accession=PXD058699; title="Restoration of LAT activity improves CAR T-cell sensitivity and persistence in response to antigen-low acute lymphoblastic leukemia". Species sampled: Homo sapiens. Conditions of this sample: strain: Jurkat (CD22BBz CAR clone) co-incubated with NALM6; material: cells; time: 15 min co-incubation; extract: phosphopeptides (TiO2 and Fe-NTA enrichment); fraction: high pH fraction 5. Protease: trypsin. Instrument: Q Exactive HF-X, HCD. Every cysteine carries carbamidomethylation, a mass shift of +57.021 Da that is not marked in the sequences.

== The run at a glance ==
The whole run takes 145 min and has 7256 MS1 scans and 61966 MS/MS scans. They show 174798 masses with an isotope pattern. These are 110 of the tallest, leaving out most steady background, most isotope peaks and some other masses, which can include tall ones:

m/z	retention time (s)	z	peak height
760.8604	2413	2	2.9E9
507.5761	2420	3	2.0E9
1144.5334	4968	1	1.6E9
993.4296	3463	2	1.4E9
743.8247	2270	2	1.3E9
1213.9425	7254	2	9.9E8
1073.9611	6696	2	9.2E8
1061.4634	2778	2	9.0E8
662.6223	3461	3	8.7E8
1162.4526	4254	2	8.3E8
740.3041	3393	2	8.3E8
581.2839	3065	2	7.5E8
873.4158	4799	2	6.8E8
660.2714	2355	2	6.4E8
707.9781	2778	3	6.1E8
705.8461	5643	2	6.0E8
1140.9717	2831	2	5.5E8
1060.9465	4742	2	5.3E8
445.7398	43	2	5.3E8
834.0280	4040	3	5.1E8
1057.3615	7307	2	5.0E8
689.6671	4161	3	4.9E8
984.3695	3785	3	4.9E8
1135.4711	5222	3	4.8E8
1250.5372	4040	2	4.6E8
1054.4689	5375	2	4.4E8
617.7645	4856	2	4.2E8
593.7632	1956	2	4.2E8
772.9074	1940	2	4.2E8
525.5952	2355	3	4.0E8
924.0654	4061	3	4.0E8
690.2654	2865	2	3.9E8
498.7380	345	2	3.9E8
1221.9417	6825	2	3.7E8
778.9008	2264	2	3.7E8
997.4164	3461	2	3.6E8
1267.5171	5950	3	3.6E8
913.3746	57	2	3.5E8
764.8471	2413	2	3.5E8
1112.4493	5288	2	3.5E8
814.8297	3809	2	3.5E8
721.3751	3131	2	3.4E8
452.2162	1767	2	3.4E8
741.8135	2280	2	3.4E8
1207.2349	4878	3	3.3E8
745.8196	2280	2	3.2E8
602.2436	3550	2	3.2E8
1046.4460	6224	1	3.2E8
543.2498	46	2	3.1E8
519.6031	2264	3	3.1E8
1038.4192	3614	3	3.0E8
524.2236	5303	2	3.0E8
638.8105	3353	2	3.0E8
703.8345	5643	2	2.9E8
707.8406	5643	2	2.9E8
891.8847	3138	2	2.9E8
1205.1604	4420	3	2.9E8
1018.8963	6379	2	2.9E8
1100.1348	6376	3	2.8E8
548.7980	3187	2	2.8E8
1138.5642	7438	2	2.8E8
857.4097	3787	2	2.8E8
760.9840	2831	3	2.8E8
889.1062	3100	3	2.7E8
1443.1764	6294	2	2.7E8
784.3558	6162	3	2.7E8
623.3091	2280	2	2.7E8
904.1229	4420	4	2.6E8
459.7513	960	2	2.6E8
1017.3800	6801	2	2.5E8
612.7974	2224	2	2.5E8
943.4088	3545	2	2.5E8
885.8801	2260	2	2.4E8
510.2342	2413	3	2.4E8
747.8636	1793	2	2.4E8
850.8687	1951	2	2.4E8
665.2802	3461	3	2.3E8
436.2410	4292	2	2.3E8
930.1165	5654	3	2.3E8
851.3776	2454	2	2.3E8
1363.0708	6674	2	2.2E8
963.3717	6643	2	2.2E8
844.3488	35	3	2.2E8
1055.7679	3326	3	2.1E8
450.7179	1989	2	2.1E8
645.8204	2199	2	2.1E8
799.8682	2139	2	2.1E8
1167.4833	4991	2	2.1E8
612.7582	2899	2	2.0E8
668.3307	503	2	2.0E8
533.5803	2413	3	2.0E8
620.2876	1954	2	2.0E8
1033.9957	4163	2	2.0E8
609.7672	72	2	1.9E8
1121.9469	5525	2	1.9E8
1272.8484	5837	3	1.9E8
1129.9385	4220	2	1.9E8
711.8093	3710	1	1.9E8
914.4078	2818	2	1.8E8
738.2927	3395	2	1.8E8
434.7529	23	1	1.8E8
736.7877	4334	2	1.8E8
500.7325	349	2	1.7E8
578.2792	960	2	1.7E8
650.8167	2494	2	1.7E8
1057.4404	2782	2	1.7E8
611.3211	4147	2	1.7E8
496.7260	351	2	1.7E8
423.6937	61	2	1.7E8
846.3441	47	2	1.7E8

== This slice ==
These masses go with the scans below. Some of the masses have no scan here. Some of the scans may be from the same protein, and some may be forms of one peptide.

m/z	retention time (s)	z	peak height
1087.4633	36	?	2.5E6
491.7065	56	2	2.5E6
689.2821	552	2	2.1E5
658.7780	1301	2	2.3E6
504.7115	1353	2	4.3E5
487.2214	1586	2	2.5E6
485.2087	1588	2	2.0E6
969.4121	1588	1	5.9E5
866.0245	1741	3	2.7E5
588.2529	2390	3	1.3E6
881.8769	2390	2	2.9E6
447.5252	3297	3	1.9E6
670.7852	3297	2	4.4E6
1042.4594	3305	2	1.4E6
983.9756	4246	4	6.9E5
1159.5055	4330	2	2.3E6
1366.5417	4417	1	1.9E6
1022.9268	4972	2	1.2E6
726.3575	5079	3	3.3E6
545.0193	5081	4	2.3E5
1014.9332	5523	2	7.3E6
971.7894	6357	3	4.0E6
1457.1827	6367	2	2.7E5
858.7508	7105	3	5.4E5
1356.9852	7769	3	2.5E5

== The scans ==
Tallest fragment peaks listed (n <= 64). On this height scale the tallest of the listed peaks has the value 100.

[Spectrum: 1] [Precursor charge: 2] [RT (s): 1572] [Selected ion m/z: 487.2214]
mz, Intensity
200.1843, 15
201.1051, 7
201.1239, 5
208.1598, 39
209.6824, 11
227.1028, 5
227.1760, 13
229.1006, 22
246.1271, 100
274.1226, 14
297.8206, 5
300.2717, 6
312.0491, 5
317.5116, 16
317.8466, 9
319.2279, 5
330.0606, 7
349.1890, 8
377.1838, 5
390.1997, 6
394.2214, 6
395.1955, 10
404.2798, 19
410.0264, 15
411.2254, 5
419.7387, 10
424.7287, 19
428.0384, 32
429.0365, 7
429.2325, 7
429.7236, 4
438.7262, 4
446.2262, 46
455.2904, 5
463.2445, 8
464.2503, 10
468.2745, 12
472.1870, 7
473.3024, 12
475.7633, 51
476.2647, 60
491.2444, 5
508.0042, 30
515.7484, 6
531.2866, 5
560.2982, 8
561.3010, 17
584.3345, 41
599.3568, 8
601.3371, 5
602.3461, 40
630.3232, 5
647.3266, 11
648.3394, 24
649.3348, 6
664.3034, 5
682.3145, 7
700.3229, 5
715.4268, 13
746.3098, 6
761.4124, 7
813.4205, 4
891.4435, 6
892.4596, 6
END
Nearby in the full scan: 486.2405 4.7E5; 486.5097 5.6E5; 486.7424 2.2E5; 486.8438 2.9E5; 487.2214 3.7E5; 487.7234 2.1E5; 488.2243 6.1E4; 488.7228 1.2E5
Likeliest peptide: CLES(ph)PVGK(+4) 99%
Annotated peaks: [(208.1598, "y2"), (246.1271, "a2"), (274.1226, "b2"), (404.2798, "y4"), (472.1870, "b4-H3PO4"), (473.3024, "y5-H3PO4"), (602.3461, "y6-H3PO4"), (682.3145, "y6-H2O"), (700.3229, "y6"), (715.4268, "y7-H3PO4")]

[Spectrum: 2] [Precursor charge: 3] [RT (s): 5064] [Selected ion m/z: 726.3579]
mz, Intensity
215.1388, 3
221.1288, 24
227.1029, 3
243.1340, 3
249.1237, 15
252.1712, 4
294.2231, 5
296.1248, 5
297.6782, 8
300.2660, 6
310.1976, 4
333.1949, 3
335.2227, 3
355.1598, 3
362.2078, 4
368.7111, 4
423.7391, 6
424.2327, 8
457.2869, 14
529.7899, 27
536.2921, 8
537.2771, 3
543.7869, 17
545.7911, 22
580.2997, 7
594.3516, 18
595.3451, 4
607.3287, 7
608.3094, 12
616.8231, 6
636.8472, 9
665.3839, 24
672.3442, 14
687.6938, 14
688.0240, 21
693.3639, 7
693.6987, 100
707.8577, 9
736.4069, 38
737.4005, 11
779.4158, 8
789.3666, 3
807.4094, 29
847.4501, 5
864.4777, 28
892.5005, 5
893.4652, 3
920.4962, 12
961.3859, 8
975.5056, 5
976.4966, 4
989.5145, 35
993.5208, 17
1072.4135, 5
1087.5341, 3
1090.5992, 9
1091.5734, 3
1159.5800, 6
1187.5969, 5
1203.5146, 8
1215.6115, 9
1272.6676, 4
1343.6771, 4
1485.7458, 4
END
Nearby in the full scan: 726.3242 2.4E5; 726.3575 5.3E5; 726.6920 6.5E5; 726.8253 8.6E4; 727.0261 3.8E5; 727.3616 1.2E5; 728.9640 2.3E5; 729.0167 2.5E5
Likeliest peptide: R(+6)FPEAEALS(ph)PEQAAHYLR(+6) 99%
Annotated peaks: [(227.1029, "internal-PE"), (294.2231, "y2"), (297.6782, "y4²⁺"), (310.1976, "b2"), (333.1949, "y5²⁺"), (355.1598, "internal-PEQ"), (368.7111, "y6²⁺"), (424.2327, "y7-NH3²⁺"), (457.2869, "y3"), (536.2921, "b4"), (537.2771, "y9-NH3²⁺"), (543.7869, "b10-H3PO4²⁺"), (545.7911, "y9²⁺"), (580.2997, "y10-H3PO4²⁺"), (594.3516, "y4"), (607.3287, "b5"), (608.3094, "b11-H3PO4²⁺"), (636.8472, "y11-H3PO4²⁺"), (665.3839, "y5"), (672.3442, "b12-H3PO4²⁺"), (693.6987, "precursor-H3PO4³⁺"), (707.8577, "b13-H3PO4²⁺"), (779.4158, "a7"), (807.4094, "b7"), (847.4501, "y7-NH3"), (864.4777, "y7"), (892.5005, "a8"), (920.4962, "b8"), (975.5056, "y8-H2O"), (976.4966, "y8-NH3"), (989.5145, "b9-H3PO4"), (993.5208, "y8"), (1215.6115, "b11-H3PO4"), (1343.6771, "b12-H3PO4"), (1485.7458, "b14-H3PO4")]

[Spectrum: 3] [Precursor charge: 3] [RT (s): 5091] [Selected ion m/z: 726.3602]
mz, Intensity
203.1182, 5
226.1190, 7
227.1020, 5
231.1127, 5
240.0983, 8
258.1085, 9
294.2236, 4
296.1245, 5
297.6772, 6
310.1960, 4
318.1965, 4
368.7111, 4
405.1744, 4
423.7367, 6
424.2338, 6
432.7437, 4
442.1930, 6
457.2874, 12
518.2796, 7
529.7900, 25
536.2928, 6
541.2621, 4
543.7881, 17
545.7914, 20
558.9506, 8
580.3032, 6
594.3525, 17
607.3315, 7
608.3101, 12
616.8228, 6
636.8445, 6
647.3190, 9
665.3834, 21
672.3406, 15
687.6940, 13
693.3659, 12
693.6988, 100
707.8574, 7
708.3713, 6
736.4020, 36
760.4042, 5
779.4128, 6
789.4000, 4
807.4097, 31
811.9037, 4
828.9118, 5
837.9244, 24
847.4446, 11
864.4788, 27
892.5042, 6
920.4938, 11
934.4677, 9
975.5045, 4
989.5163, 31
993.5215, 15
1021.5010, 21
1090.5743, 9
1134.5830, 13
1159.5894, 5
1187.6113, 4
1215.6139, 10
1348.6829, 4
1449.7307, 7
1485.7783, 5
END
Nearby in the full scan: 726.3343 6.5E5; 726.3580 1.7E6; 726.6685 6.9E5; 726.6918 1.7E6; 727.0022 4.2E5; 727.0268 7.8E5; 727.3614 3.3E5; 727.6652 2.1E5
The same precursor as scan 2 and at about the same time. Recurring here: scan 2's y2, y3, y4²⁺, y5, y6²⁺, y7, y8 and y9²⁺.
Likeliest peptide: R(+6)FPEAEALS(ph)PEQAAHYLR(+6) 99%
Annotated peaks: [(227.1020, "internal-PE"), (240.0983, "internal-EQ-H2O"), (258.1085, "internal-EQ"), (294.2236, "y2"), (297.6772, "y4²⁺"), (310.1960, "b2"), (368.7111, "y6²⁺"), (424.2338, "y7-NH3²⁺"), (432.7437, "y7²⁺"), (457.2874, "y3"), (518.2796, "b4-H2O"), (536.2928, "b4"), (543.7881, "b10-H3PO4²⁺"), (545.7914, "y9²⁺"), (580.3032, "y10-H3PO4²⁺"), (607.3315, "b5"), (608.3101, "b11-H3PO4²⁺"), (636.8445, "y11-H3PO4²⁺"), (665.3834, "y5"), (672.3406, "b12-H3PO4²⁺"), (693.6988, "precursor-H3PO4³⁺"), (707.8574, "b13-H3PO4²⁺"), (779.4128, "a7"), (789.4000, "b7-H2O"), (807.4097, "b7"), (811.9037, "b15-H3PO4²⁺"), (847.4446, "y7-NH3"), (864.4788, "y7"), (892.5042, "a8"), (920.4938, "b8"), (975.5045, "y8-H2O"), (989.5163, "b9-H3PO4"), (993.5215, "y8"), (1090.5743, "y9"), (1159.5894, "y10-H3PO4"), (1215.6139, "b11-H3PO4")]

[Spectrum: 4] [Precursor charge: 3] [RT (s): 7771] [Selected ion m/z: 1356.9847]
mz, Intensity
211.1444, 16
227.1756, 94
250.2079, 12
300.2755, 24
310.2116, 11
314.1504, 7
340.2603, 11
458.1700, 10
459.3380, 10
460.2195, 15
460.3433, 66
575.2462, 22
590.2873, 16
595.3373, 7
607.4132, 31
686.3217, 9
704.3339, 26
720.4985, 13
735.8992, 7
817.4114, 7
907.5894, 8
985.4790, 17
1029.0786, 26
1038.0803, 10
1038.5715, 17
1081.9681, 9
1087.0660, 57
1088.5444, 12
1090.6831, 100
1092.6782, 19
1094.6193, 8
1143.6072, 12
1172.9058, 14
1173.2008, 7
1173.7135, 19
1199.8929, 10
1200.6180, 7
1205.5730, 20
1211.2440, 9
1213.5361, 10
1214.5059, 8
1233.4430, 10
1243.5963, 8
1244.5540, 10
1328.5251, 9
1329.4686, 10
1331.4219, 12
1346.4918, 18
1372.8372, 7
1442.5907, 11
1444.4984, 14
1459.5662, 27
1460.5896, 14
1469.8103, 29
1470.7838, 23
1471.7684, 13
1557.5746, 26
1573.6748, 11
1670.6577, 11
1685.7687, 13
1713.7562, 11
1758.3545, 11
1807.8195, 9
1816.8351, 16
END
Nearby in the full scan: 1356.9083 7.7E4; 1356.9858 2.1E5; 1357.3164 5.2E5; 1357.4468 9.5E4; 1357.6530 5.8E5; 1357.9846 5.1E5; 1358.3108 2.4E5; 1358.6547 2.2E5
Likeliest peptide: ILLPS(ph)FQDSEDDDDILPNMDK(+4)NPTT(ph)PSSVIFPLVK(+4) 45%; else ILLPSFQDS(ph)EDDDDILPNMDK(+4)NPTT(ph)PSSVIFPLVK(+4) 40%
Same sequence; the site is what is uncertain.
Annotated peaks under the best match: [(211.1444, "internal-LP"), (227.1756, "b2"), (250.2079, "y2"), (310.2116, "internal-PLV"), (340.2603, "b3"), (458.1700, "internal-PNMD"), (460.3433, "y4"), (607.4132, "y5"), (704.3339, "internal-PNMDK(+4)N"), (720.4985, "y6"), (1038.0803, "y19-H3PO4²⁺"), (1087.0660, "y19²⁺"), (1090.6831, "y10"), (1094.6193, "y20-H3PO4²⁺"), (1143.6072, "y20²⁺"), (1173.7135, "y11-H3PO4"), (1469.8103, "y13"), (1573.6748, "b27-NH3²⁺"), (1670.6577, "b14"), (1685.7687, "b15-H3PO4"), (1807.8195, "y31-H2O²⁺"), (1816.8351, "y31²⁺")]

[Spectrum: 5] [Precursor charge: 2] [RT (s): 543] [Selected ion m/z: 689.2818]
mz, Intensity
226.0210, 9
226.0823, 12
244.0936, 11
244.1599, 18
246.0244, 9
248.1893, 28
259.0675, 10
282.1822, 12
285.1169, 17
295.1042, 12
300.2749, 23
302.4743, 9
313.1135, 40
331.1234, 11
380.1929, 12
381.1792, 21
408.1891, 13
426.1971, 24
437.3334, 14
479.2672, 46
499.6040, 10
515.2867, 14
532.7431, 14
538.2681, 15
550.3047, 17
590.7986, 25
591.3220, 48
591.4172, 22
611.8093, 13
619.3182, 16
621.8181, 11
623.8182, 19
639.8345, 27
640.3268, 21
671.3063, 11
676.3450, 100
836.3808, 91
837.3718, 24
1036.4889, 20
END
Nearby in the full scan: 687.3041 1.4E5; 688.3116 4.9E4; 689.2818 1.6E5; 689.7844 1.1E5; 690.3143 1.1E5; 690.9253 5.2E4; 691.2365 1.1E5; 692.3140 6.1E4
Likeliest peptide: ENSLCGS(ph)APNSR(+6) 99%
Annotated peaks: [(226.0823, "b2-H2O"), (244.0936, "b2"), (313.1135, "b3-H2O"), (331.1234, "b3"), (426.1971, "b4-H2O"), (479.2672, "y4"), (550.3047, "y5"), (619.3182, "y6-H3PO4"), (676.3450, "y7-H3PO4"), (836.3808, "y8-H3PO4"), (1036.4889, "y10-H3PO4")]

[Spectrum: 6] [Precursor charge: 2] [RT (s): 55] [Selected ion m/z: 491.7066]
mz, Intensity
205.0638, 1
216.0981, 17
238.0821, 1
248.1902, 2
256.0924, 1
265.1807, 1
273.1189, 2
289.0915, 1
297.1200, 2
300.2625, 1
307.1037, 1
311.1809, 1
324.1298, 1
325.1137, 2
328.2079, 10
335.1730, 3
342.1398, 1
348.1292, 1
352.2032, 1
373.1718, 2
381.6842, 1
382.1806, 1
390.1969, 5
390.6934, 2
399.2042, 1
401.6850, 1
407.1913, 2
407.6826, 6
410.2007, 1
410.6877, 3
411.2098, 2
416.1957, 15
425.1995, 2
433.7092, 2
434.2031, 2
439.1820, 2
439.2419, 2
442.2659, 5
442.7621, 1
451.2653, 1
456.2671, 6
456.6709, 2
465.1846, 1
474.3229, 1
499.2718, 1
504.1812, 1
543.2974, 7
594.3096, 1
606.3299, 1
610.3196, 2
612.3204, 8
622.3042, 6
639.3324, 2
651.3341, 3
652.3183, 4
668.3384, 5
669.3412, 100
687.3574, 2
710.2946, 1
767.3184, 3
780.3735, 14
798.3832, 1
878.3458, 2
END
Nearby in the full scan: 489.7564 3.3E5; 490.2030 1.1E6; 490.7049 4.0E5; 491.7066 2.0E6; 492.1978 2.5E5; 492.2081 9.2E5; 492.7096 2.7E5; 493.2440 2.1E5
Likeliest peptide: SQGS(ph)SQFR(+6) 99%
Annotated peaks: [(216.0981, "b2"), (256.0924, "b3-NH3"), (273.1189, "b3"), (311.1809, "y2-NH3"), (328.2079, "y2"), (335.1730, "y6-H3PO4²⁺"), (342.1398, "b4-H3PO4"), (399.2042, "y7-H3PO4²⁺"), (439.1820, "y7-H2O²⁺"), (439.2419, "y3-NH3"), (456.2671, "y3"), (543.2974, "y4"), (612.3204, "y5-H3PO4"), (669.3412, "y6-H3PO4"), (710.2946, "y5"), (767.3184, "y6"), (878.3458, "y7-NH3")]

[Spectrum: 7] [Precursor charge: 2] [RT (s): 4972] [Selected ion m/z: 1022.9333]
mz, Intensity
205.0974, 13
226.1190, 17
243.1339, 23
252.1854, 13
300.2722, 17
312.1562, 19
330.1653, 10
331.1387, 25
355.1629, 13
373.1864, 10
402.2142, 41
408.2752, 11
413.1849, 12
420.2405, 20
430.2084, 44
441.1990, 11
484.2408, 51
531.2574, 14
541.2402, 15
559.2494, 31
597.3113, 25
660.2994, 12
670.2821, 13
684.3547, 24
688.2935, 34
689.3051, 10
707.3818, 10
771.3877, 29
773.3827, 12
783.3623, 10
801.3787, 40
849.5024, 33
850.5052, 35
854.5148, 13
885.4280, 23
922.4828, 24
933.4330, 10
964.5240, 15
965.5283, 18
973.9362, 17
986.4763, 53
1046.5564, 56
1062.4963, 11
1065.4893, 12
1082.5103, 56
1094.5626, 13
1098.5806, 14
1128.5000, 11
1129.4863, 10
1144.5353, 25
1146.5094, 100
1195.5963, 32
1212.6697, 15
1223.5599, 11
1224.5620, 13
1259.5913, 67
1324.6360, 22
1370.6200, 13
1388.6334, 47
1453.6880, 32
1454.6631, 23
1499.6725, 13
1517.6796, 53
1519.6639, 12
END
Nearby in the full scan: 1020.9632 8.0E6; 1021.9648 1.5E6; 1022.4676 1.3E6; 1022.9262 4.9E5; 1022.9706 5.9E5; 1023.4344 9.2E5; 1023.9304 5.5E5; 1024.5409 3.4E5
Likeliest peptide: GFGS(ph)VEELCTNSSLGM(ox)EK(+4) 99%
Annotated peaks: [(205.0974, "b2"), (243.1339, "internal-EL"), (331.1387, "b4-H3PO4"), (420.2405, "y4-CH4SO"), (430.2084, "b5-H3PO4"), (484.2408, "y4"), (559.2494, "b6-H3PO4"), (684.3547, "y6"), (688.2935, "b7-H3PO4"), (771.3877, "y7"), (801.3787, "b8-H3PO4"), (885.4280, "y8"), (922.4828, "y9-CH4SO"), (973.9362, "precursor-H3PO4²⁺"), (986.4763, "y9"), (1082.5103, "y10-CH4SO"), (1128.5000, "y10-H2O"), (1129.4863, "y10-NH3"), (1146.5094, "y10"), (1195.5963, "y11-CH4SO"), (1259.5913, "y11"), (1324.6360, "y12-CH4SO"), (1370.6200, "y12-H2O"), (1388.6334, "y12"), (1453.6880, "y13-CH4SO"), (1499.6725, "y13-H2O"), (1517.6796, "y13")]

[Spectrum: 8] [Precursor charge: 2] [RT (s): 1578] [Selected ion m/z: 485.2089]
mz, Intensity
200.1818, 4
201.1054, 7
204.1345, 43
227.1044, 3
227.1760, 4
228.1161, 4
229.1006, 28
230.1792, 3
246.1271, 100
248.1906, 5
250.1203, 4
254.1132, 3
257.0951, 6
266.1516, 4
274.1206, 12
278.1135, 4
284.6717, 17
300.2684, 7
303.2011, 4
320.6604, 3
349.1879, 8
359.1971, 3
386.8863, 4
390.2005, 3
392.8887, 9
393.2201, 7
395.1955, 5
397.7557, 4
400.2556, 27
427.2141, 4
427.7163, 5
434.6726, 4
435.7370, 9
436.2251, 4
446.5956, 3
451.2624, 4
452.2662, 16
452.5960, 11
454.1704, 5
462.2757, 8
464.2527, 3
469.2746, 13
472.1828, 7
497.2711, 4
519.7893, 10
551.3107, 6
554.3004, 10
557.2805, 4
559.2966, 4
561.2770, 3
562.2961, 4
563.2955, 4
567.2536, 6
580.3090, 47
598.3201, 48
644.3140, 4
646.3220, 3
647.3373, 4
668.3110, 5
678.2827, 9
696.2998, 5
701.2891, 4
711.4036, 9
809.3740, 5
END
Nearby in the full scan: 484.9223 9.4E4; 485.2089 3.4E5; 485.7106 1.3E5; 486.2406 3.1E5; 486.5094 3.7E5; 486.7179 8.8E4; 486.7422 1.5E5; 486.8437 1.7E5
Compared with scan 1, this peptide measures about 4.02 Da lighter. The peaks in common include scan 1's b2. Moved by the same mass: scan 1's y2 to 204.1345, y4 to 400.2556, y6 to 696.2998.
Likeliest peptide: CLES(ph)PVGK 99%
Annotated peaks: [(204.1345, "y2"), (246.1271, "a2"), (274.1206, "b2"), (303.2011, "y3"), (400.2556, "y4"), (436.2251, "precursor-H3PO4²⁺"), (469.2746, "y5-H3PO4"), (472.1828, "b4-H3PO4"), (567.2536, "y5"), (598.3201, "y6-H3PO4"), (668.3110, "b6-H3PO4"), (678.2827, "y6-H2O"), (696.2998, "y6"), (711.4036, "y7-H3PO4"), (809.3740, "y7")]

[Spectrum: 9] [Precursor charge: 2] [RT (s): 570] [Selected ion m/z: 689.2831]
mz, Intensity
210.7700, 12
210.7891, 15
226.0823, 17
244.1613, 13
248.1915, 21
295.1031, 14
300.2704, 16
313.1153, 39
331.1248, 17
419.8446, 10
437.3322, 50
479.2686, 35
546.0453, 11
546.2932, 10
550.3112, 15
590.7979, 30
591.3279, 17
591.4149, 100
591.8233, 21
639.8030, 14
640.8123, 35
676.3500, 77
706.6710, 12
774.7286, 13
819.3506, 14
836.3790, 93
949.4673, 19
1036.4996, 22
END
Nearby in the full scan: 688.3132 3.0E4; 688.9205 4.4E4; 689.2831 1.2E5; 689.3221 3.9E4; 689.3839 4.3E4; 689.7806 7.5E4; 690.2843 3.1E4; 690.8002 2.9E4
The same precursor as scan 5 and at about the same time. Shared peaks include scan 5's b3, y4 and y5.
Likeliest peptide: ENSLCGS(ph)APNSR(+6) 99%
Annotated peaks: [(226.0823, "b2-H2O"), (313.1153, "b3-H2O"), (331.1248, "b3"), (479.2686, "y4"), (550.3112, "y5"), (676.3500, "y7-H3PO4"), (836.3790, "y8-H3PO4"), (949.4673, "y9-H3PO4"), (1036.4996, "y10-H3PO4")]

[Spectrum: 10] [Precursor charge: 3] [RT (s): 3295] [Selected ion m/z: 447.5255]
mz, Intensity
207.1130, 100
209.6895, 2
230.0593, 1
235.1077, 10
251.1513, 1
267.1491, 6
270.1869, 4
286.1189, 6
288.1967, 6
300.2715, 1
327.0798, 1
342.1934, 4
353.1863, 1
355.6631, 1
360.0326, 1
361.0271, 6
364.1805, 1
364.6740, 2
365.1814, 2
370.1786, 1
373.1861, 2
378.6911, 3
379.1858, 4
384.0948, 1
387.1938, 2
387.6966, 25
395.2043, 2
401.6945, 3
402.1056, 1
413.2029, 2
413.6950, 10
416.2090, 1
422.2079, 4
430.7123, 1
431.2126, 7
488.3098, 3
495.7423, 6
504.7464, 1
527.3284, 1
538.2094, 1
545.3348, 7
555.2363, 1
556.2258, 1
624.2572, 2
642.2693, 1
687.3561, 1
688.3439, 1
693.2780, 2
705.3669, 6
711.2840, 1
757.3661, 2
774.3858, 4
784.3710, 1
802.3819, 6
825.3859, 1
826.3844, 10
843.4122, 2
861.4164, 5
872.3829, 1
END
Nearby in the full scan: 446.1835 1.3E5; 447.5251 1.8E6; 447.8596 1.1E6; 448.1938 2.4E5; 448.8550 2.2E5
Likeliest peptide: SFFSS(ph)CGSLHK(+4) 98%
Annotated peaks: [(207.1130, "a2"), (235.1077, "b2"), (251.1513, "internal-LH"), (270.1869, "y2-H2O"), (288.1967, "y2"), (353.1863, "y6²⁺"), (384.0948, "internal-FSS(ph)-H2O"), (387.6966, "y7-H3PO4²⁺"), (395.2043, "internal-GSLH"), (402.1056, "internal-FSS(ph)"), (431.2126, "y8-H3PO4²⁺"), (488.3098, "y4"), (504.7464, "y9-H3PO4²⁺"), (527.3284, "y5-H2O"), (545.3348, "y5"), (687.3561, "y6-H2O"), (688.3439, "y6-NH3"), (705.3669, "y6"), (774.3858, "y7-H3PO4"), (861.4164, "y8-H3PO4")]

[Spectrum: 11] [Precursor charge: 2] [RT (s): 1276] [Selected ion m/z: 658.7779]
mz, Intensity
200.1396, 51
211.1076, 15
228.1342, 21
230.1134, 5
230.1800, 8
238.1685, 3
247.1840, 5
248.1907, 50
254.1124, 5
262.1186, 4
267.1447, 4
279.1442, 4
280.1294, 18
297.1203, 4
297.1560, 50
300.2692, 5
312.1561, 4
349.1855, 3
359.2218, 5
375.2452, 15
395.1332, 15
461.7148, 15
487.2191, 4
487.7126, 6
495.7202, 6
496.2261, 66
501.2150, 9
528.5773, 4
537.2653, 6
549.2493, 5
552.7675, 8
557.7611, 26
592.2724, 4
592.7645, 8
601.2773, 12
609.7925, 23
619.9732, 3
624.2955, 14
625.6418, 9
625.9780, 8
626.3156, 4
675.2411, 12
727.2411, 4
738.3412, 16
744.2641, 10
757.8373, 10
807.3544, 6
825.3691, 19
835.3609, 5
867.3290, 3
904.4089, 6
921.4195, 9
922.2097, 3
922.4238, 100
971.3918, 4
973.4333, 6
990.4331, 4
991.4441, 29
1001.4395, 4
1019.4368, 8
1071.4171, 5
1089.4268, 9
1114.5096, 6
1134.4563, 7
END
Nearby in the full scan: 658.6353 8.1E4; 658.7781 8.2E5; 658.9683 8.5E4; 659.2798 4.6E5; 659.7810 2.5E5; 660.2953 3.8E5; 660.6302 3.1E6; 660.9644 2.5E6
Likeliest peptide: NLS(ph)PSNSCEPK(+4) 99%
Annotated peaks: [(200.1396, "a2"), (211.1076, "b2-NH3"), (228.1342, "b2"), (230.1800, "y2-H2O"), (248.1907, "y2"), (297.1560, "b3-H3PO4"), (359.2218, "y3-H2O"), (395.1332, "b3"), (461.7148, "y8²⁺"), (496.2261, "y9-H3PO4²⁺"), (537.2653, "y4"), (552.7675, "y10-H3PO4²⁺"), (609.7925, "precursor-H3PO4²⁺"), (624.2955, "y5"), (675.2411, "internal-PSNSCE"), (738.3412, "y6"), (807.3544, "y7-H2O"), (825.3691, "y7"), (904.4089, "y8-H2O"), (922.4238, "y8"), (971.3918, "b9-H3PO4"), (991.4441, "y9-H3PO4"), (1071.4171, "y9-H2O"), (1089.4268, "y9")]

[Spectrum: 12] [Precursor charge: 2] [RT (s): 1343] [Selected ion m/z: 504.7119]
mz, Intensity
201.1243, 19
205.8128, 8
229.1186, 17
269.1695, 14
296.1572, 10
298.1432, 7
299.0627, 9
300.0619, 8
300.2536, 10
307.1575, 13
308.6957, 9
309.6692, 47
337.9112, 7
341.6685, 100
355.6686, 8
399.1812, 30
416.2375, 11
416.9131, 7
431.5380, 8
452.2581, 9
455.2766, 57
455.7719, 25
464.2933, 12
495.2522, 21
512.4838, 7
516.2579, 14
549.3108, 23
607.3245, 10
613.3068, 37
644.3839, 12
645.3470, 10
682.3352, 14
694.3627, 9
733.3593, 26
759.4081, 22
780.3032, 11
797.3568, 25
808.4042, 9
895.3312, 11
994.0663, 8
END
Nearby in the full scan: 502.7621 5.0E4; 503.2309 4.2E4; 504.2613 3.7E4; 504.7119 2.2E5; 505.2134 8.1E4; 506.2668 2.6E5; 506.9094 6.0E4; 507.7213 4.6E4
Likeliest peptide: no peptide assigned

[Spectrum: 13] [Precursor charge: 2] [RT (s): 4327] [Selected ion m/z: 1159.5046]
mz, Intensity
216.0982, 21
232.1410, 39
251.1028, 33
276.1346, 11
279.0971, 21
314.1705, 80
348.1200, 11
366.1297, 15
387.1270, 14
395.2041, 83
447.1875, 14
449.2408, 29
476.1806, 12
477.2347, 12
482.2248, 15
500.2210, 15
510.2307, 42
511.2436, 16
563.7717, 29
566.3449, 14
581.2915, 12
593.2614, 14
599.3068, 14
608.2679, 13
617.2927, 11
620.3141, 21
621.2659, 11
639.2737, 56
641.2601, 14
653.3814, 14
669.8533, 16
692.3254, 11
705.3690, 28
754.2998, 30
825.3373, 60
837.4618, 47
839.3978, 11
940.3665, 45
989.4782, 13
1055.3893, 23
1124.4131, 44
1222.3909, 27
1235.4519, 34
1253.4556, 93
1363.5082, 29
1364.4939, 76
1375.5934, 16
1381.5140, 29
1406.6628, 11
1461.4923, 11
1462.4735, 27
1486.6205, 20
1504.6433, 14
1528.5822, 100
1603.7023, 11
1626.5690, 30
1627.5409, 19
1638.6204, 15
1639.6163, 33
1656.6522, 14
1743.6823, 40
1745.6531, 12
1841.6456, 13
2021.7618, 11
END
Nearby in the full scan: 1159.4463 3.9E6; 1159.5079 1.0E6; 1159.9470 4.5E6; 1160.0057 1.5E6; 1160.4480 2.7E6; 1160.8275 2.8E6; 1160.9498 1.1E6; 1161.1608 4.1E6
Likeliest peptide: VSITSEVES(ph)TSNS(ph)PSSSSLQK(+4) 40%; else VSITSEVESTS(ph)NS(ph)PSSSSLQK(+4) 20%; else VSITSEVEST(ph)SNS(ph)PSSSSLQK(+4) 10%; else VSITSEVES(ph)TS(ph)NSPSSSSLQK(+4) 5%
Same sequence; the site is what is uncertain.
Annotated peaks under the best match: [(566.3449, "y5"), (599.3068, "b6-H2O"), (653.3814, "y6"), (837.4618, "y8"), (1375.5934, "y13-H3PO4"), (1504.6433, "y14-H3PO4"), (1603.7023, "y15-H3PO4"), (2021.7618, "b19-H2O")]

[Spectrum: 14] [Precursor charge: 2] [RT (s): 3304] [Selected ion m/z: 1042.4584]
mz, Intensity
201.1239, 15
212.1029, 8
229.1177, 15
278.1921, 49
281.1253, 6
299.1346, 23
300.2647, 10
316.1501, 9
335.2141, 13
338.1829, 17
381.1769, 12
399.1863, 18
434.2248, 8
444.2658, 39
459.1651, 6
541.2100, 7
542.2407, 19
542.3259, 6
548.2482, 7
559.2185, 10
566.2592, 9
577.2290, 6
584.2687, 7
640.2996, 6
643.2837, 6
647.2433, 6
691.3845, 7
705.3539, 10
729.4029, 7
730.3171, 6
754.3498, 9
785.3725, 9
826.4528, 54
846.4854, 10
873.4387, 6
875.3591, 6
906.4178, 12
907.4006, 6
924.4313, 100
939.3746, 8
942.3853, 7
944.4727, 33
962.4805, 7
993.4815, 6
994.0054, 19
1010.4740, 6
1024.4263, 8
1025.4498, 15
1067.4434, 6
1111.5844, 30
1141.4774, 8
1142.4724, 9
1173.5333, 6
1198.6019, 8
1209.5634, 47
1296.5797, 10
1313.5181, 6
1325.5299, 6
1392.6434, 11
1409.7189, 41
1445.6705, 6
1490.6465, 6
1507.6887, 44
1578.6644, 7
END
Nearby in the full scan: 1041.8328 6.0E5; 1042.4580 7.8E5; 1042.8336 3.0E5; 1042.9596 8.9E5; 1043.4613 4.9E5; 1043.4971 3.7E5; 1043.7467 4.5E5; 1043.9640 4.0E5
Likeliest peptide: DISTCPNSPSTPPSTPS(ph)PR(+6) 99%
Annotated peaks: [(201.1239, "a2"), (212.1029, "internal-PN"), (229.1177, "b2"), (278.1921, "y2"), (281.1253, "internal-PNS-H2O"), (299.1346, "internal-PNS"), (316.1501, "b3"), (399.1863, "b4-H2O"), (444.2658, "y4-H3PO4"), (459.1651, "internal-CPNS"), (542.2407, "y4"), (548.2482, "y10-NH3²⁺"), (559.2185, "b5-H2O"), (577.2290, "b5"), (584.2687, "internal-PNSPST"), (643.2837, "y5"), (647.2433, "internal-PPSTPS(ph)"), (705.3539, "y14-H3PO4²⁺"), (729.4029, "y7-H3PO4"), (730.3171, "y6"), (754.3498, "y14²⁺"), (785.3725, "y15-H3PO4²⁺"), (826.4528, "y8-H3PO4"), (875.3591, "b8"), (906.4178, "y8-H2O"), (907.4006, "y8-NH3"), (924.4313, "y8"), (993.4815, "precursor-H3PO4²⁺"), (1111.5844, "y11-H3PO4"), (1142.4724, "b11-H2O"), (1198.6019, "y12-H3PO4"), (1209.5634, "y11"), (1296.5797, "y12"), (1392.6434, "y13-H2O"), (1409.7189, "y14-H3PO4"), (1490.6465, "y14-NH3"), (1507.6887, "y14")]

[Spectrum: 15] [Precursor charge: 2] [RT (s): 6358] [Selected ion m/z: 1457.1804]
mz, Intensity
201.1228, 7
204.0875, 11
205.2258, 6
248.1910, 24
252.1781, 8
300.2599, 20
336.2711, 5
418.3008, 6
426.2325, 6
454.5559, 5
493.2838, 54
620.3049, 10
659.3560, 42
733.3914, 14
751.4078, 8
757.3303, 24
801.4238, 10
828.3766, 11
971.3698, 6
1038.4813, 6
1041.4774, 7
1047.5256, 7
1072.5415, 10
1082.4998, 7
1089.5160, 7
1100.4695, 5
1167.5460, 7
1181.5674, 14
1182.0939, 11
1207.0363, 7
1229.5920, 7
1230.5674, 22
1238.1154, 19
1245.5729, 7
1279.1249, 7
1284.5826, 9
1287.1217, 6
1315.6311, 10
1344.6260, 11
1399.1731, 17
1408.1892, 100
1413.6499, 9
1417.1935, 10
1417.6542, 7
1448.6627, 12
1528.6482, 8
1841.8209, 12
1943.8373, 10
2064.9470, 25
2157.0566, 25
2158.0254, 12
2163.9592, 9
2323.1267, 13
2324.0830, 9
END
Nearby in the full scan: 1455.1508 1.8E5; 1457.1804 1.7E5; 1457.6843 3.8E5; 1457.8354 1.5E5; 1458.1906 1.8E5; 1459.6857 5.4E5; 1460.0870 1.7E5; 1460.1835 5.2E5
Likeliest peptide: AGPDLPSLPSHALEDEGWAAAAPS(ph)PGSAR(+6) 98%
Annotated peaks: [(201.1228, "internal-SL"), (252.1781, "y2"), (493.2838, "y5"), (620.3049, "b7-H2O"), (659.3560, "y7-H3PO4"), (733.3914, "b8-H2O"), (751.4078, "b8"), (757.3303, "y7"), (801.4238, "y9-H3PO4"), (828.3766, "y8"), (1041.4774, "y11"), (1072.5415, "b11"), (1089.5160, "y22-H3PO4²⁺"), (1181.5674, "y24-H3PO4²⁺"), (1230.5674, "y24²⁺"), (1238.1154, "y25-H3PO4²⁺"), (1284.5826, "y13"), (1287.1217, "y25²⁺"), (1315.6311, "y14-H3PO4"), (1344.6260, "y26²⁺"), (1408.1892, "precursor-H3PO4²⁺"), (1413.6499, "y14"), (1448.6627, "precursor-NH3²⁺"), (1528.6482, "y15"), (1841.8209, "y18"), (2064.9470, "y21-H3PO4"), (2157.0566, "b22"), (2323.1267, "b24-H3PO4")]

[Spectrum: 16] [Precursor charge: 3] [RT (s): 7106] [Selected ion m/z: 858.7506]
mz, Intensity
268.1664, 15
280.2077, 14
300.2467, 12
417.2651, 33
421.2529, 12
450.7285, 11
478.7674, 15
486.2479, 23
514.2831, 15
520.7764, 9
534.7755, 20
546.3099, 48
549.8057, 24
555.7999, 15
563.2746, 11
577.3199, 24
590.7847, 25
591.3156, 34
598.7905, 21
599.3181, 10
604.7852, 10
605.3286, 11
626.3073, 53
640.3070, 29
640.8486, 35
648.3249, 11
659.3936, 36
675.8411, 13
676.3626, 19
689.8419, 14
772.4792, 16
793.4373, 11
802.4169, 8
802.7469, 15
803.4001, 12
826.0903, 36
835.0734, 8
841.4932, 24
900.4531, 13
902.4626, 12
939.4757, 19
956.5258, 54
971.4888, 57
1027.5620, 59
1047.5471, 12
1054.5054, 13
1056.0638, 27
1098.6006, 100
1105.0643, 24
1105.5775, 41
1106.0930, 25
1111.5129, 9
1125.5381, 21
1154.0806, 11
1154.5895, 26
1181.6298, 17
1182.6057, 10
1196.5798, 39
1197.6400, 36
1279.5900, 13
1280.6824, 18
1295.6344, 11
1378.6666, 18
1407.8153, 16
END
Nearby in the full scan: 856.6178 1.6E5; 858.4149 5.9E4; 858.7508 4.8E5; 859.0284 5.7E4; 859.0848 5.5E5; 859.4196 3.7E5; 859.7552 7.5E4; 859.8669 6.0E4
Likeliest peptide: APVDEDR(+6)LS(ph)PLVAADS(ph)LLEHVR(+6) 99%
Annotated peaks: [(268.1664, "b3"), (280.2077, "y2"), (417.2651, "y3"), (421.2529, "y7-H3PO4²⁺"), (478.7674, "y8-H3PO4²⁺"), (486.2479, "b9-H3PO4²⁺"), (514.2831, "y9-H3PO4²⁺"), (534.7755, "b10-H3PO4²⁺"), (546.3099, "y4"), (549.8057, "y10-H3PO4²⁺"), (563.2746, "y9²⁺"), (591.3156, "b11-H3PO4²⁺"), (598.7905, "y10²⁺"), (640.3070, "b11²⁺"), (640.8486, "b12-H3PO4²⁺"), (648.3249, "y11²⁺"), (659.3936, "y5"), (676.3626, "b13-H3PO4²⁺"), (689.8419, "b12²⁺"), (772.4792, "y6"), (826.0903, "precursor-H3PO4³⁺"), (835.0734, "y21³⁺"), (841.4932, "y7-H3PO4"), (902.4626, "b8"), (939.4757, "y7"), (956.5258, "y8-H3PO4"), (971.4888, "b9-H3PO4"), (1027.5620, "y9-H3PO4"), (1047.5471, "y18-H3PO4²⁺"), (1054.5054, "y8"), (1098.6006, "y10-H3PO4"), (1105.0643, "y19-H3PO4²⁺"), (1125.5381, "y9"), (1154.5895, "y20-H3PO4²⁺"), (1181.6298, "b11-H3PO4"), (1196.5798, "y10"), (1279.5900, "b11"), (1280.6824, "b12-H3PO4"), (1295.6344, "y11"), (1378.6666, "b12"), (1407.8153, "y13-H3PO4")]

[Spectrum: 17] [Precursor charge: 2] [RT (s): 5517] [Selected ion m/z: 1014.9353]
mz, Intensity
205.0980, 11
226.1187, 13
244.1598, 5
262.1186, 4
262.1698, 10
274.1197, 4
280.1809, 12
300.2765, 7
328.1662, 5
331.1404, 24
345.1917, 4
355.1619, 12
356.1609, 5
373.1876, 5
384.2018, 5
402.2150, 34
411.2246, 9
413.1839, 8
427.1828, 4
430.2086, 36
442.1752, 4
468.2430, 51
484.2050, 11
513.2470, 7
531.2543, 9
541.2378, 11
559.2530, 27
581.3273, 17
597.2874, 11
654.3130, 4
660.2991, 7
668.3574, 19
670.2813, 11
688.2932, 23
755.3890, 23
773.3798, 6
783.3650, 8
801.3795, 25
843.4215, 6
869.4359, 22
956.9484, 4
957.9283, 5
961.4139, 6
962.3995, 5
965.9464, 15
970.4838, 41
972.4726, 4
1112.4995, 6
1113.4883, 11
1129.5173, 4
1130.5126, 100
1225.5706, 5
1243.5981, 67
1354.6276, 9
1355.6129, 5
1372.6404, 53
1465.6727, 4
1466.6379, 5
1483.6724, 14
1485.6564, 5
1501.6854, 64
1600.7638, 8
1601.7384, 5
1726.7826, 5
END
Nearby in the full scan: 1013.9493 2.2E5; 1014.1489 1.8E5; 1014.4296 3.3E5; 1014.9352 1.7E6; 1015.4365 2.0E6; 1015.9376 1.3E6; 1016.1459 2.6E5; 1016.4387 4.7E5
Compared with scan 7, this peptide measures about 16.00 Da lighter. Shared peaks include scan 7's b2. Moved by the same mass: scan 7's y4 to 468.2430, y6 to 668.3574, y7 to 755.3890, y8 to 869.4359, y9 to 970.4838.
Likeliest peptide: GFGS(ph)VEELCTNSSLGMEK(+4) 99%
Annotated peaks: [(205.0980, "b2"), (262.1186, "b3"), (262.1698, "y2-H2O"), (280.1809, "y2"), (331.1404, "b4-H3PO4"), (411.2246, "y3"), (430.2086, "b5-H3PO4"), (468.2430, "y4"), (559.2530, "b6-H3PO4"), (581.3273, "y5"), (668.3574, "y6"), (688.2932, "b7-H3PO4"), (755.3890, "y7"), (801.3795, "b8-H3PO4"), (869.4359, "y8"), (961.4139, "b9-H3PO4"), (965.9464, "precursor-H3PO4²⁺"), (970.4838, "y9"), (1112.4995, "y10-H2O"), (1113.4883, "y10-NH3"), (1130.5126, "y10"), (1243.5981, "y11"), (1354.6276, "y12-H2O"), (1355.6129, "y12-NH3"), (1372.6404, "y12"), (1483.6724, "y13-H2O"), (1501.6854, "y13"), (1600.7638, "y14"), (1726.7826, "y16-H3PO4")]

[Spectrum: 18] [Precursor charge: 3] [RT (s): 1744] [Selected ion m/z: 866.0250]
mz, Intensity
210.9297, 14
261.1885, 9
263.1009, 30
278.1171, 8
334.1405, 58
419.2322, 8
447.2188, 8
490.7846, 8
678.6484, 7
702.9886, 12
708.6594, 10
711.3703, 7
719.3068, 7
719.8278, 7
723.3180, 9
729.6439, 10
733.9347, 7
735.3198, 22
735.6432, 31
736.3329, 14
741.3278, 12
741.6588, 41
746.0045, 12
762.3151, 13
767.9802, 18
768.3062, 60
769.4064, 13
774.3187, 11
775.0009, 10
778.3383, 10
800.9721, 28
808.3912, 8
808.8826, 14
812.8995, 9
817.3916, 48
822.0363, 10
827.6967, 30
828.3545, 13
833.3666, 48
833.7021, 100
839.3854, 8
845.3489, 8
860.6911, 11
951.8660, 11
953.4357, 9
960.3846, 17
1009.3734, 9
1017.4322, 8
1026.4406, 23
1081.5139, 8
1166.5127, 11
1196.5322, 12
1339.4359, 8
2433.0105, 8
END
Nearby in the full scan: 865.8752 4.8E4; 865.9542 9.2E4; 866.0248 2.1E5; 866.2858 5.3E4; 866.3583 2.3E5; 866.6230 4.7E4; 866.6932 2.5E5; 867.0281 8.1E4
Likeliest peptide: FDALK(+4)DDDS(ph)GDHDQNEENSTQK(+4) 90%
Annotated peaks: [(261.1885, "y2-H2O"), (263.1009, "b2"), (334.1405, "b3"), (419.2322, "a4"), (447.2188, "b4"), (833.3666, "precursor-H3PO4³⁺"), (833.7021, "precursor-H3PO4³⁺ isotope"), (845.3489, "y15-H3PO4²⁺"), (951.8660, "y16²⁺"), (953.4357, "y8"), (960.3846, "y17-H3PO4²⁺"), (1009.3734, "y17²⁺"), (1026.4406, "y18-H3PO4²⁺"), (1081.5139, "y9"), (1196.5322, "y10")]

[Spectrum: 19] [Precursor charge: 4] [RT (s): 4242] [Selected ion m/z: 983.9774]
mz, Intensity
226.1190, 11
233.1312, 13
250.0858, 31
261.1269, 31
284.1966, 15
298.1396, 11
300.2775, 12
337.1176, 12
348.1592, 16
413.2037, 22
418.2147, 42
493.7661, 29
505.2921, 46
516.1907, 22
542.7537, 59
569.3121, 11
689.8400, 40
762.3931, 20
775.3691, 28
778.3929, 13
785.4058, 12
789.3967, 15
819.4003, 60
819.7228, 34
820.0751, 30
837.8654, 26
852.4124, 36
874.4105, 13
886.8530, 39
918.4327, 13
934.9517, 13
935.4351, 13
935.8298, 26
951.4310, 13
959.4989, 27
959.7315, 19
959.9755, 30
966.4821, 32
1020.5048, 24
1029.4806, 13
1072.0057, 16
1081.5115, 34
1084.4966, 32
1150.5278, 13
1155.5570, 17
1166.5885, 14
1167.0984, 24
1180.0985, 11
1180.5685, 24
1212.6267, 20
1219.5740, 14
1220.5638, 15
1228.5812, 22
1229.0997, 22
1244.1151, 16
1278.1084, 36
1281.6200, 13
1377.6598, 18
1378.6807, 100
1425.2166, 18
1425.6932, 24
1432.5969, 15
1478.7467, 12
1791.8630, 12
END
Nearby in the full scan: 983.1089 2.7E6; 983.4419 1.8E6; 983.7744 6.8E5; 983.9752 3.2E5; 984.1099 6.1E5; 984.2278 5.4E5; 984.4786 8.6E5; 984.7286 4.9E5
Likeliest peptide: GR(+6)ES(ph)PR(+6)PPDPATDSASK(+4)PAEPTDVPTVDFGGAEPQEK(+4) 90%
Annotated peaks: [(226.1190, "internal-PQ"), (250.0858, "b4-NH3²⁺"), (298.1396, "internal-PAE"), (413.2037, "internal-PTDV"), (418.2147, "b4-H3PO4"), (493.7661, "b9-H3PO4²⁺"), (505.2921, "y4"), (516.1907, "b4"), (542.7537, "b9²⁺"), (569.3121, "internal-PR(+6)PPD"), (689.8400, "y13²⁺"), (762.3931, "y7"), (775.3691, "b6"), (819.4003, "y8"), (852.4124, "b24³⁺"), (918.4327, "b26³⁺"), (959.4989, "precursor-H3PO4⁴⁺"), (966.4821, "y9"), (1072.0057, "b20²⁺"), (1081.5115, "y10"), (1084.4966, "b9"), (1180.5685, "y11"), (1219.5740, "b23-H2O²⁺"), (1228.5812, "b23²⁺"), (1229.0997, "b24-H3PO4²⁺"), (1278.1084, "b24²⁺"), (1281.6200, "y12"), (1378.6807, "y13"), (1425.2166, "y28²⁺")]

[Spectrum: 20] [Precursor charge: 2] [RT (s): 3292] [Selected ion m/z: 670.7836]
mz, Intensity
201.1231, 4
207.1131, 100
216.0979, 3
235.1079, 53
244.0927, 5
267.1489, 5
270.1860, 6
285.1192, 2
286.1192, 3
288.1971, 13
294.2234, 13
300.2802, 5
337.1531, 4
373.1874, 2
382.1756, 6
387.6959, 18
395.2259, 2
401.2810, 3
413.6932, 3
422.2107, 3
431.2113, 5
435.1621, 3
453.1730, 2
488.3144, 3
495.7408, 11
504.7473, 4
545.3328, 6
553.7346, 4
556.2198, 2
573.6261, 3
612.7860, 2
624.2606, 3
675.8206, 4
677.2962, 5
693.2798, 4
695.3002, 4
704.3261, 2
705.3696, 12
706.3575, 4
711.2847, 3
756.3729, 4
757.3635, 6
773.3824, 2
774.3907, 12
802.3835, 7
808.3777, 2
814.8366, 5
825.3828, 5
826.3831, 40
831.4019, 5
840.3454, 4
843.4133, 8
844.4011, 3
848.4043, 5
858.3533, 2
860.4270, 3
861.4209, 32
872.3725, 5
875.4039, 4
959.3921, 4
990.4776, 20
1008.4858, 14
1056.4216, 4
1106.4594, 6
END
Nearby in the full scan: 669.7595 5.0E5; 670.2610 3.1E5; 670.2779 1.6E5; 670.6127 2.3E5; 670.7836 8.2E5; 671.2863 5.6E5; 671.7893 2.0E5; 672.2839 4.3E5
The same neutral mass as scan 10, in a different charge state and at about the same time. Recurring here: scan 10's b2, y2, y4, y5 and y6.
Likeliest peptide: SFFSS(ph)CGSLHK(+4) 99%
Annotated peaks: [(201.1231, "internal-SL"), (207.1131, "a2"), (235.1079, "b2"), (270.1860, "y2-H2O"), (288.1971, "y2"), (382.1756, "b3"), (387.6959, "y7-H3PO4²⁺"), (401.2810, "y3"), (431.2113, "y8-H3PO4²⁺"), (488.3144, "y4"), (504.7473, "y9-H3PO4²⁺"), (545.3328, "y5"), (553.7346, "y9²⁺"), (705.3696, "y6"), (774.3907, "y7-H3PO4"), (861.4209, "y8-H3PO4"), (872.3725, "y7"), (959.3921, "y8"), (1008.4858, "y9-H3PO4"), (1106.4594, "y9")]

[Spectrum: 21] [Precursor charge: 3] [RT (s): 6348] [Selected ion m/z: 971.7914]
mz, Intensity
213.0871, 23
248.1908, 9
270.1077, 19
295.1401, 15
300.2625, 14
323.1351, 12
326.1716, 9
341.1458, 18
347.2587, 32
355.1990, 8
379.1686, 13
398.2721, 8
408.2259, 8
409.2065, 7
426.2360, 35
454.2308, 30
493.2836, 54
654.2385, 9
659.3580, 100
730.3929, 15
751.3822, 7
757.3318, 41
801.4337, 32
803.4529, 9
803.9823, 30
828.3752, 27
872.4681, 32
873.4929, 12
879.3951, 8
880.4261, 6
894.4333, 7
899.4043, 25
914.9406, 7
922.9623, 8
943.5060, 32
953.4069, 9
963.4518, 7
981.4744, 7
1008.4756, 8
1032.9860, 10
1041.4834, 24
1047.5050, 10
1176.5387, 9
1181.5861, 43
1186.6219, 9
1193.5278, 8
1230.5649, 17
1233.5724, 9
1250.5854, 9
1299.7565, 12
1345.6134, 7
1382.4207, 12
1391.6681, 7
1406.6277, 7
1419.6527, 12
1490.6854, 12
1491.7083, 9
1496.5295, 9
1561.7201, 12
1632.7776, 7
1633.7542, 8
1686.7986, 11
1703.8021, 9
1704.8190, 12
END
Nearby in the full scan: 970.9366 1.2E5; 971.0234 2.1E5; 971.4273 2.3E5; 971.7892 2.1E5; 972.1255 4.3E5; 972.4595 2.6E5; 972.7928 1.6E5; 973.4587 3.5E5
The same neutral mass as scan 15, in a different charge state and at about the same time. Shared peaks include that scan's y5, y7, y8, y11 and y24²⁺.
Likeliest peptide: AGPDLPSLPSHALEDEGWAAAAPS(ph)PGSAR(+6) 90%
Annotated peaks: [(213.0871, "internal-PD"), (270.1077, "internal-GPD"), (323.1351, "b4-H2O"), (326.1716, "internal-PDL"), (341.1458, "b4"), (379.1686, "y7²⁺"), (426.2360, "a5"), (454.2308, "b5"), (493.2836, "y5"), (659.3580, "y7-H3PO4"), (730.3929, "y8-H3PO4"), (757.3318, "y7"), (801.4337, "y9-H3PO4"), (828.3752, "y8"), (872.4681, "y10-H3PO4"), (899.4043, "y9"), (943.5060, "y11-H3PO4"), (953.4069, "y10-NH3"), (963.4518, "b19-H2O²⁺"), (1032.9860, "y21-H3PO4²⁺"), (1041.4834, "y11"), (1181.5861, "y24-H3PO4²⁺"), (1186.6219, "y13-H3PO4"), (1230.5649, "y24²⁺"), (1686.7986, "b17")]

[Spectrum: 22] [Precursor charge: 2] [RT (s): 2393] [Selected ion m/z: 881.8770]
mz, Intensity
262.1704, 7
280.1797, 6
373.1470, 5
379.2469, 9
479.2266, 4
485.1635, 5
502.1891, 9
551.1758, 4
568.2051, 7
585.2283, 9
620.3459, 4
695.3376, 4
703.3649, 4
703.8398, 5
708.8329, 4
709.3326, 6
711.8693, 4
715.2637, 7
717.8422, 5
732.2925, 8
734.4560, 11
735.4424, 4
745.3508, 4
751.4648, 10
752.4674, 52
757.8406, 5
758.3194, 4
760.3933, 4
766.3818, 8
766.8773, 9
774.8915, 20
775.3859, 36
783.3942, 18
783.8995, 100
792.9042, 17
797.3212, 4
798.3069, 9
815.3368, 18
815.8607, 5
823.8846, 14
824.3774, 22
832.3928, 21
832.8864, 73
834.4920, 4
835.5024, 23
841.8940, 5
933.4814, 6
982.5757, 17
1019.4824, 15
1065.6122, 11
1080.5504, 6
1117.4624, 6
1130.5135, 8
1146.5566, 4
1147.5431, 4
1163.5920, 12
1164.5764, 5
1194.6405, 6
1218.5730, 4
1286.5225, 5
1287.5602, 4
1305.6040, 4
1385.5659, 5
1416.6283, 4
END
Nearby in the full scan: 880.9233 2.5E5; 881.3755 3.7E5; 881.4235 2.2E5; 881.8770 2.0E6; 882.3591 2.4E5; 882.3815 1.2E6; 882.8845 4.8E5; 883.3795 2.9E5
Likeliest peptide: SGNNET(ph)FT(ph)PNR(+6)VEK(+4) 99%
Annotated peaks: [(262.1704, "y2-H2O"), (280.1797, "y2"), (373.1470, "b4"), (379.2469, "y3"), (485.1635, "b5-NH3"), (502.1891, "b5"), (585.2283, "b6-H3PO4"), (703.8398, "y11-H3PO4²⁺"), (732.2925, "b7-H3PO4"), (734.4560, "y6-H2O"), (735.4424, "y6-NH3"), (752.4674, "y6"), (832.8864, "precursor-H3PO4²⁺"), (835.5024, "y7-H3PO4"), (933.4814, "y7"), (982.5757, "y8-H3PO4"), (1080.5504, "y8"), (1163.5920, "y9-H3PO4"), (1286.5225, "b11-H3PO4")]

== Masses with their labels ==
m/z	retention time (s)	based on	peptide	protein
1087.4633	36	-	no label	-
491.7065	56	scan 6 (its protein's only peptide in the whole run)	SQGS(ph)SQFR(+6)	PPP2R5A (rests on one peptide)
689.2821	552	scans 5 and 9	ENSLCGS(ph)APNSR(+6)	ERCC6L
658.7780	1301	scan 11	NLS(ph)PSNSCEPK(+4)	BDP1
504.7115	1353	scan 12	no label	-
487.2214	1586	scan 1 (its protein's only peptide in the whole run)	CLES(ph)PVGK(+4)	CSNK1A1 (rests on one peptide)
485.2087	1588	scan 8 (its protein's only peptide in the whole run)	CLES(ph)PVGK	CSNK1A1 (rests on one peptide)
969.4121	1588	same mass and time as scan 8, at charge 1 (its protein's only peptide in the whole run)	CLES(ph)PVGK	CSNK1A1 (rests on one peptide)
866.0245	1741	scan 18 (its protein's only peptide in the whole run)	FDALK(+4)DDDS(ph)GDHDQNEENSTQK(+4)	EIF4E2 (rests on one peptide)
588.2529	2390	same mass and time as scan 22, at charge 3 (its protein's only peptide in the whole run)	SGNNET(ph)FT(ph)PNR(+6)VEK(+4)	MIS18BP1 (rests on one peptide)
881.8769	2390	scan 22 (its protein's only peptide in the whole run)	SGNNET(ph)FT(ph)PNR(+6)VEK(+4)	MIS18BP1 (rests on one peptide)
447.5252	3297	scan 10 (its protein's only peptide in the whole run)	SFFSS(ph)CGSLHK(+4)	SOS2 (rests on one peptide)
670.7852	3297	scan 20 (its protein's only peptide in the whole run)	SFFSS(ph)CGSLHK(+4)	SOS2 (rests on one peptide)
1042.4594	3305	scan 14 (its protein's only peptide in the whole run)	DISTCPNSPSTPPSTPS(ph)PR(+6)	SOS2 (rests on one peptide)
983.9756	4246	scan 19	GR(+6)ES(ph)PR(+6)PPDPATDSASK(+4)PAEPTDVPTVDFGGAEPQEK(+4)	BDP1
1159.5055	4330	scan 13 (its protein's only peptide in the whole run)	VSITSEVES(ph)TSNS(ph)PSSSSLQK(+4) (only a guess)	ATP7A, if the peptide is right (rests on one peptide)
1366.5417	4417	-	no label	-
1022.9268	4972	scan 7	GFGS(ph)VEELCTNSSLGM(ox)EK(+4)	ERCC6L
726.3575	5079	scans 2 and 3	R(+6)FPEAEALS(ph)PEQAAHYLR(+6)	ERCC6L
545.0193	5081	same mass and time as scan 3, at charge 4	R(+6)FPEAEALS(ph)PEQAAHYLR(+6)	ERCC6L
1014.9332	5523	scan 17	GFGS(ph)VEELCTNSSLGMEK(+4)	ERCC6L
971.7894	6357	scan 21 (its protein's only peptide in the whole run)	AGPDLPSLPSHALEDEGWAAAAPS(ph)PGSAR(+6)	CDC42EP4 (rests on one peptide)
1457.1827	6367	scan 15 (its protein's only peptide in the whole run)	AGPDLPSLPSHALEDEGWAAAAPS(ph)PGSAR(+6)	CDC42EP4 (rests on one peptide)
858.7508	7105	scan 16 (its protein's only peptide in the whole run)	APVDEDR(+6)LS(ph)PLVAADS(ph)LLEHVR(+6)	E2F1 (rests on one peptide)
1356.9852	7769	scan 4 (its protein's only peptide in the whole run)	ILLPS(ph)FQDSEDDDDILPNMDK(+4)NPTT(ph)PSSVIFPLVK(+4) (site uncertain)	MIS18BP1 (rests on one peptide)

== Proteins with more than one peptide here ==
- Scans 2, 3, 5, 7, 9 and 17: 3 peptides of DNA excision repair protein ERCC-6-like (ERCC6L, Q2NKX8). These scans cover residues 6-23, 817-834 and 978-989 of its 1250 residues.
- Scans 4 and 22: 2 peptides of Mis18-binding protein 1 (MIS18BP1, Q6P0N0). These scans cover residues 142-155 and 1000-1034 of its 1132 residues.
- Scans 10, 14 and 20: 2 peptides of Son of sevenless homolog 2 (SOS2, Q07890). These scans cover residues 1128-1138 and 1251-1269 of its 1332 residues.
- Scans 11 and 19: 2 peptides of Transcription factor TFIIIB component B'' homolog (BDP1, A6H8Y1). These scans cover residues 30-66 and 1522-1532 of its 2624 residues.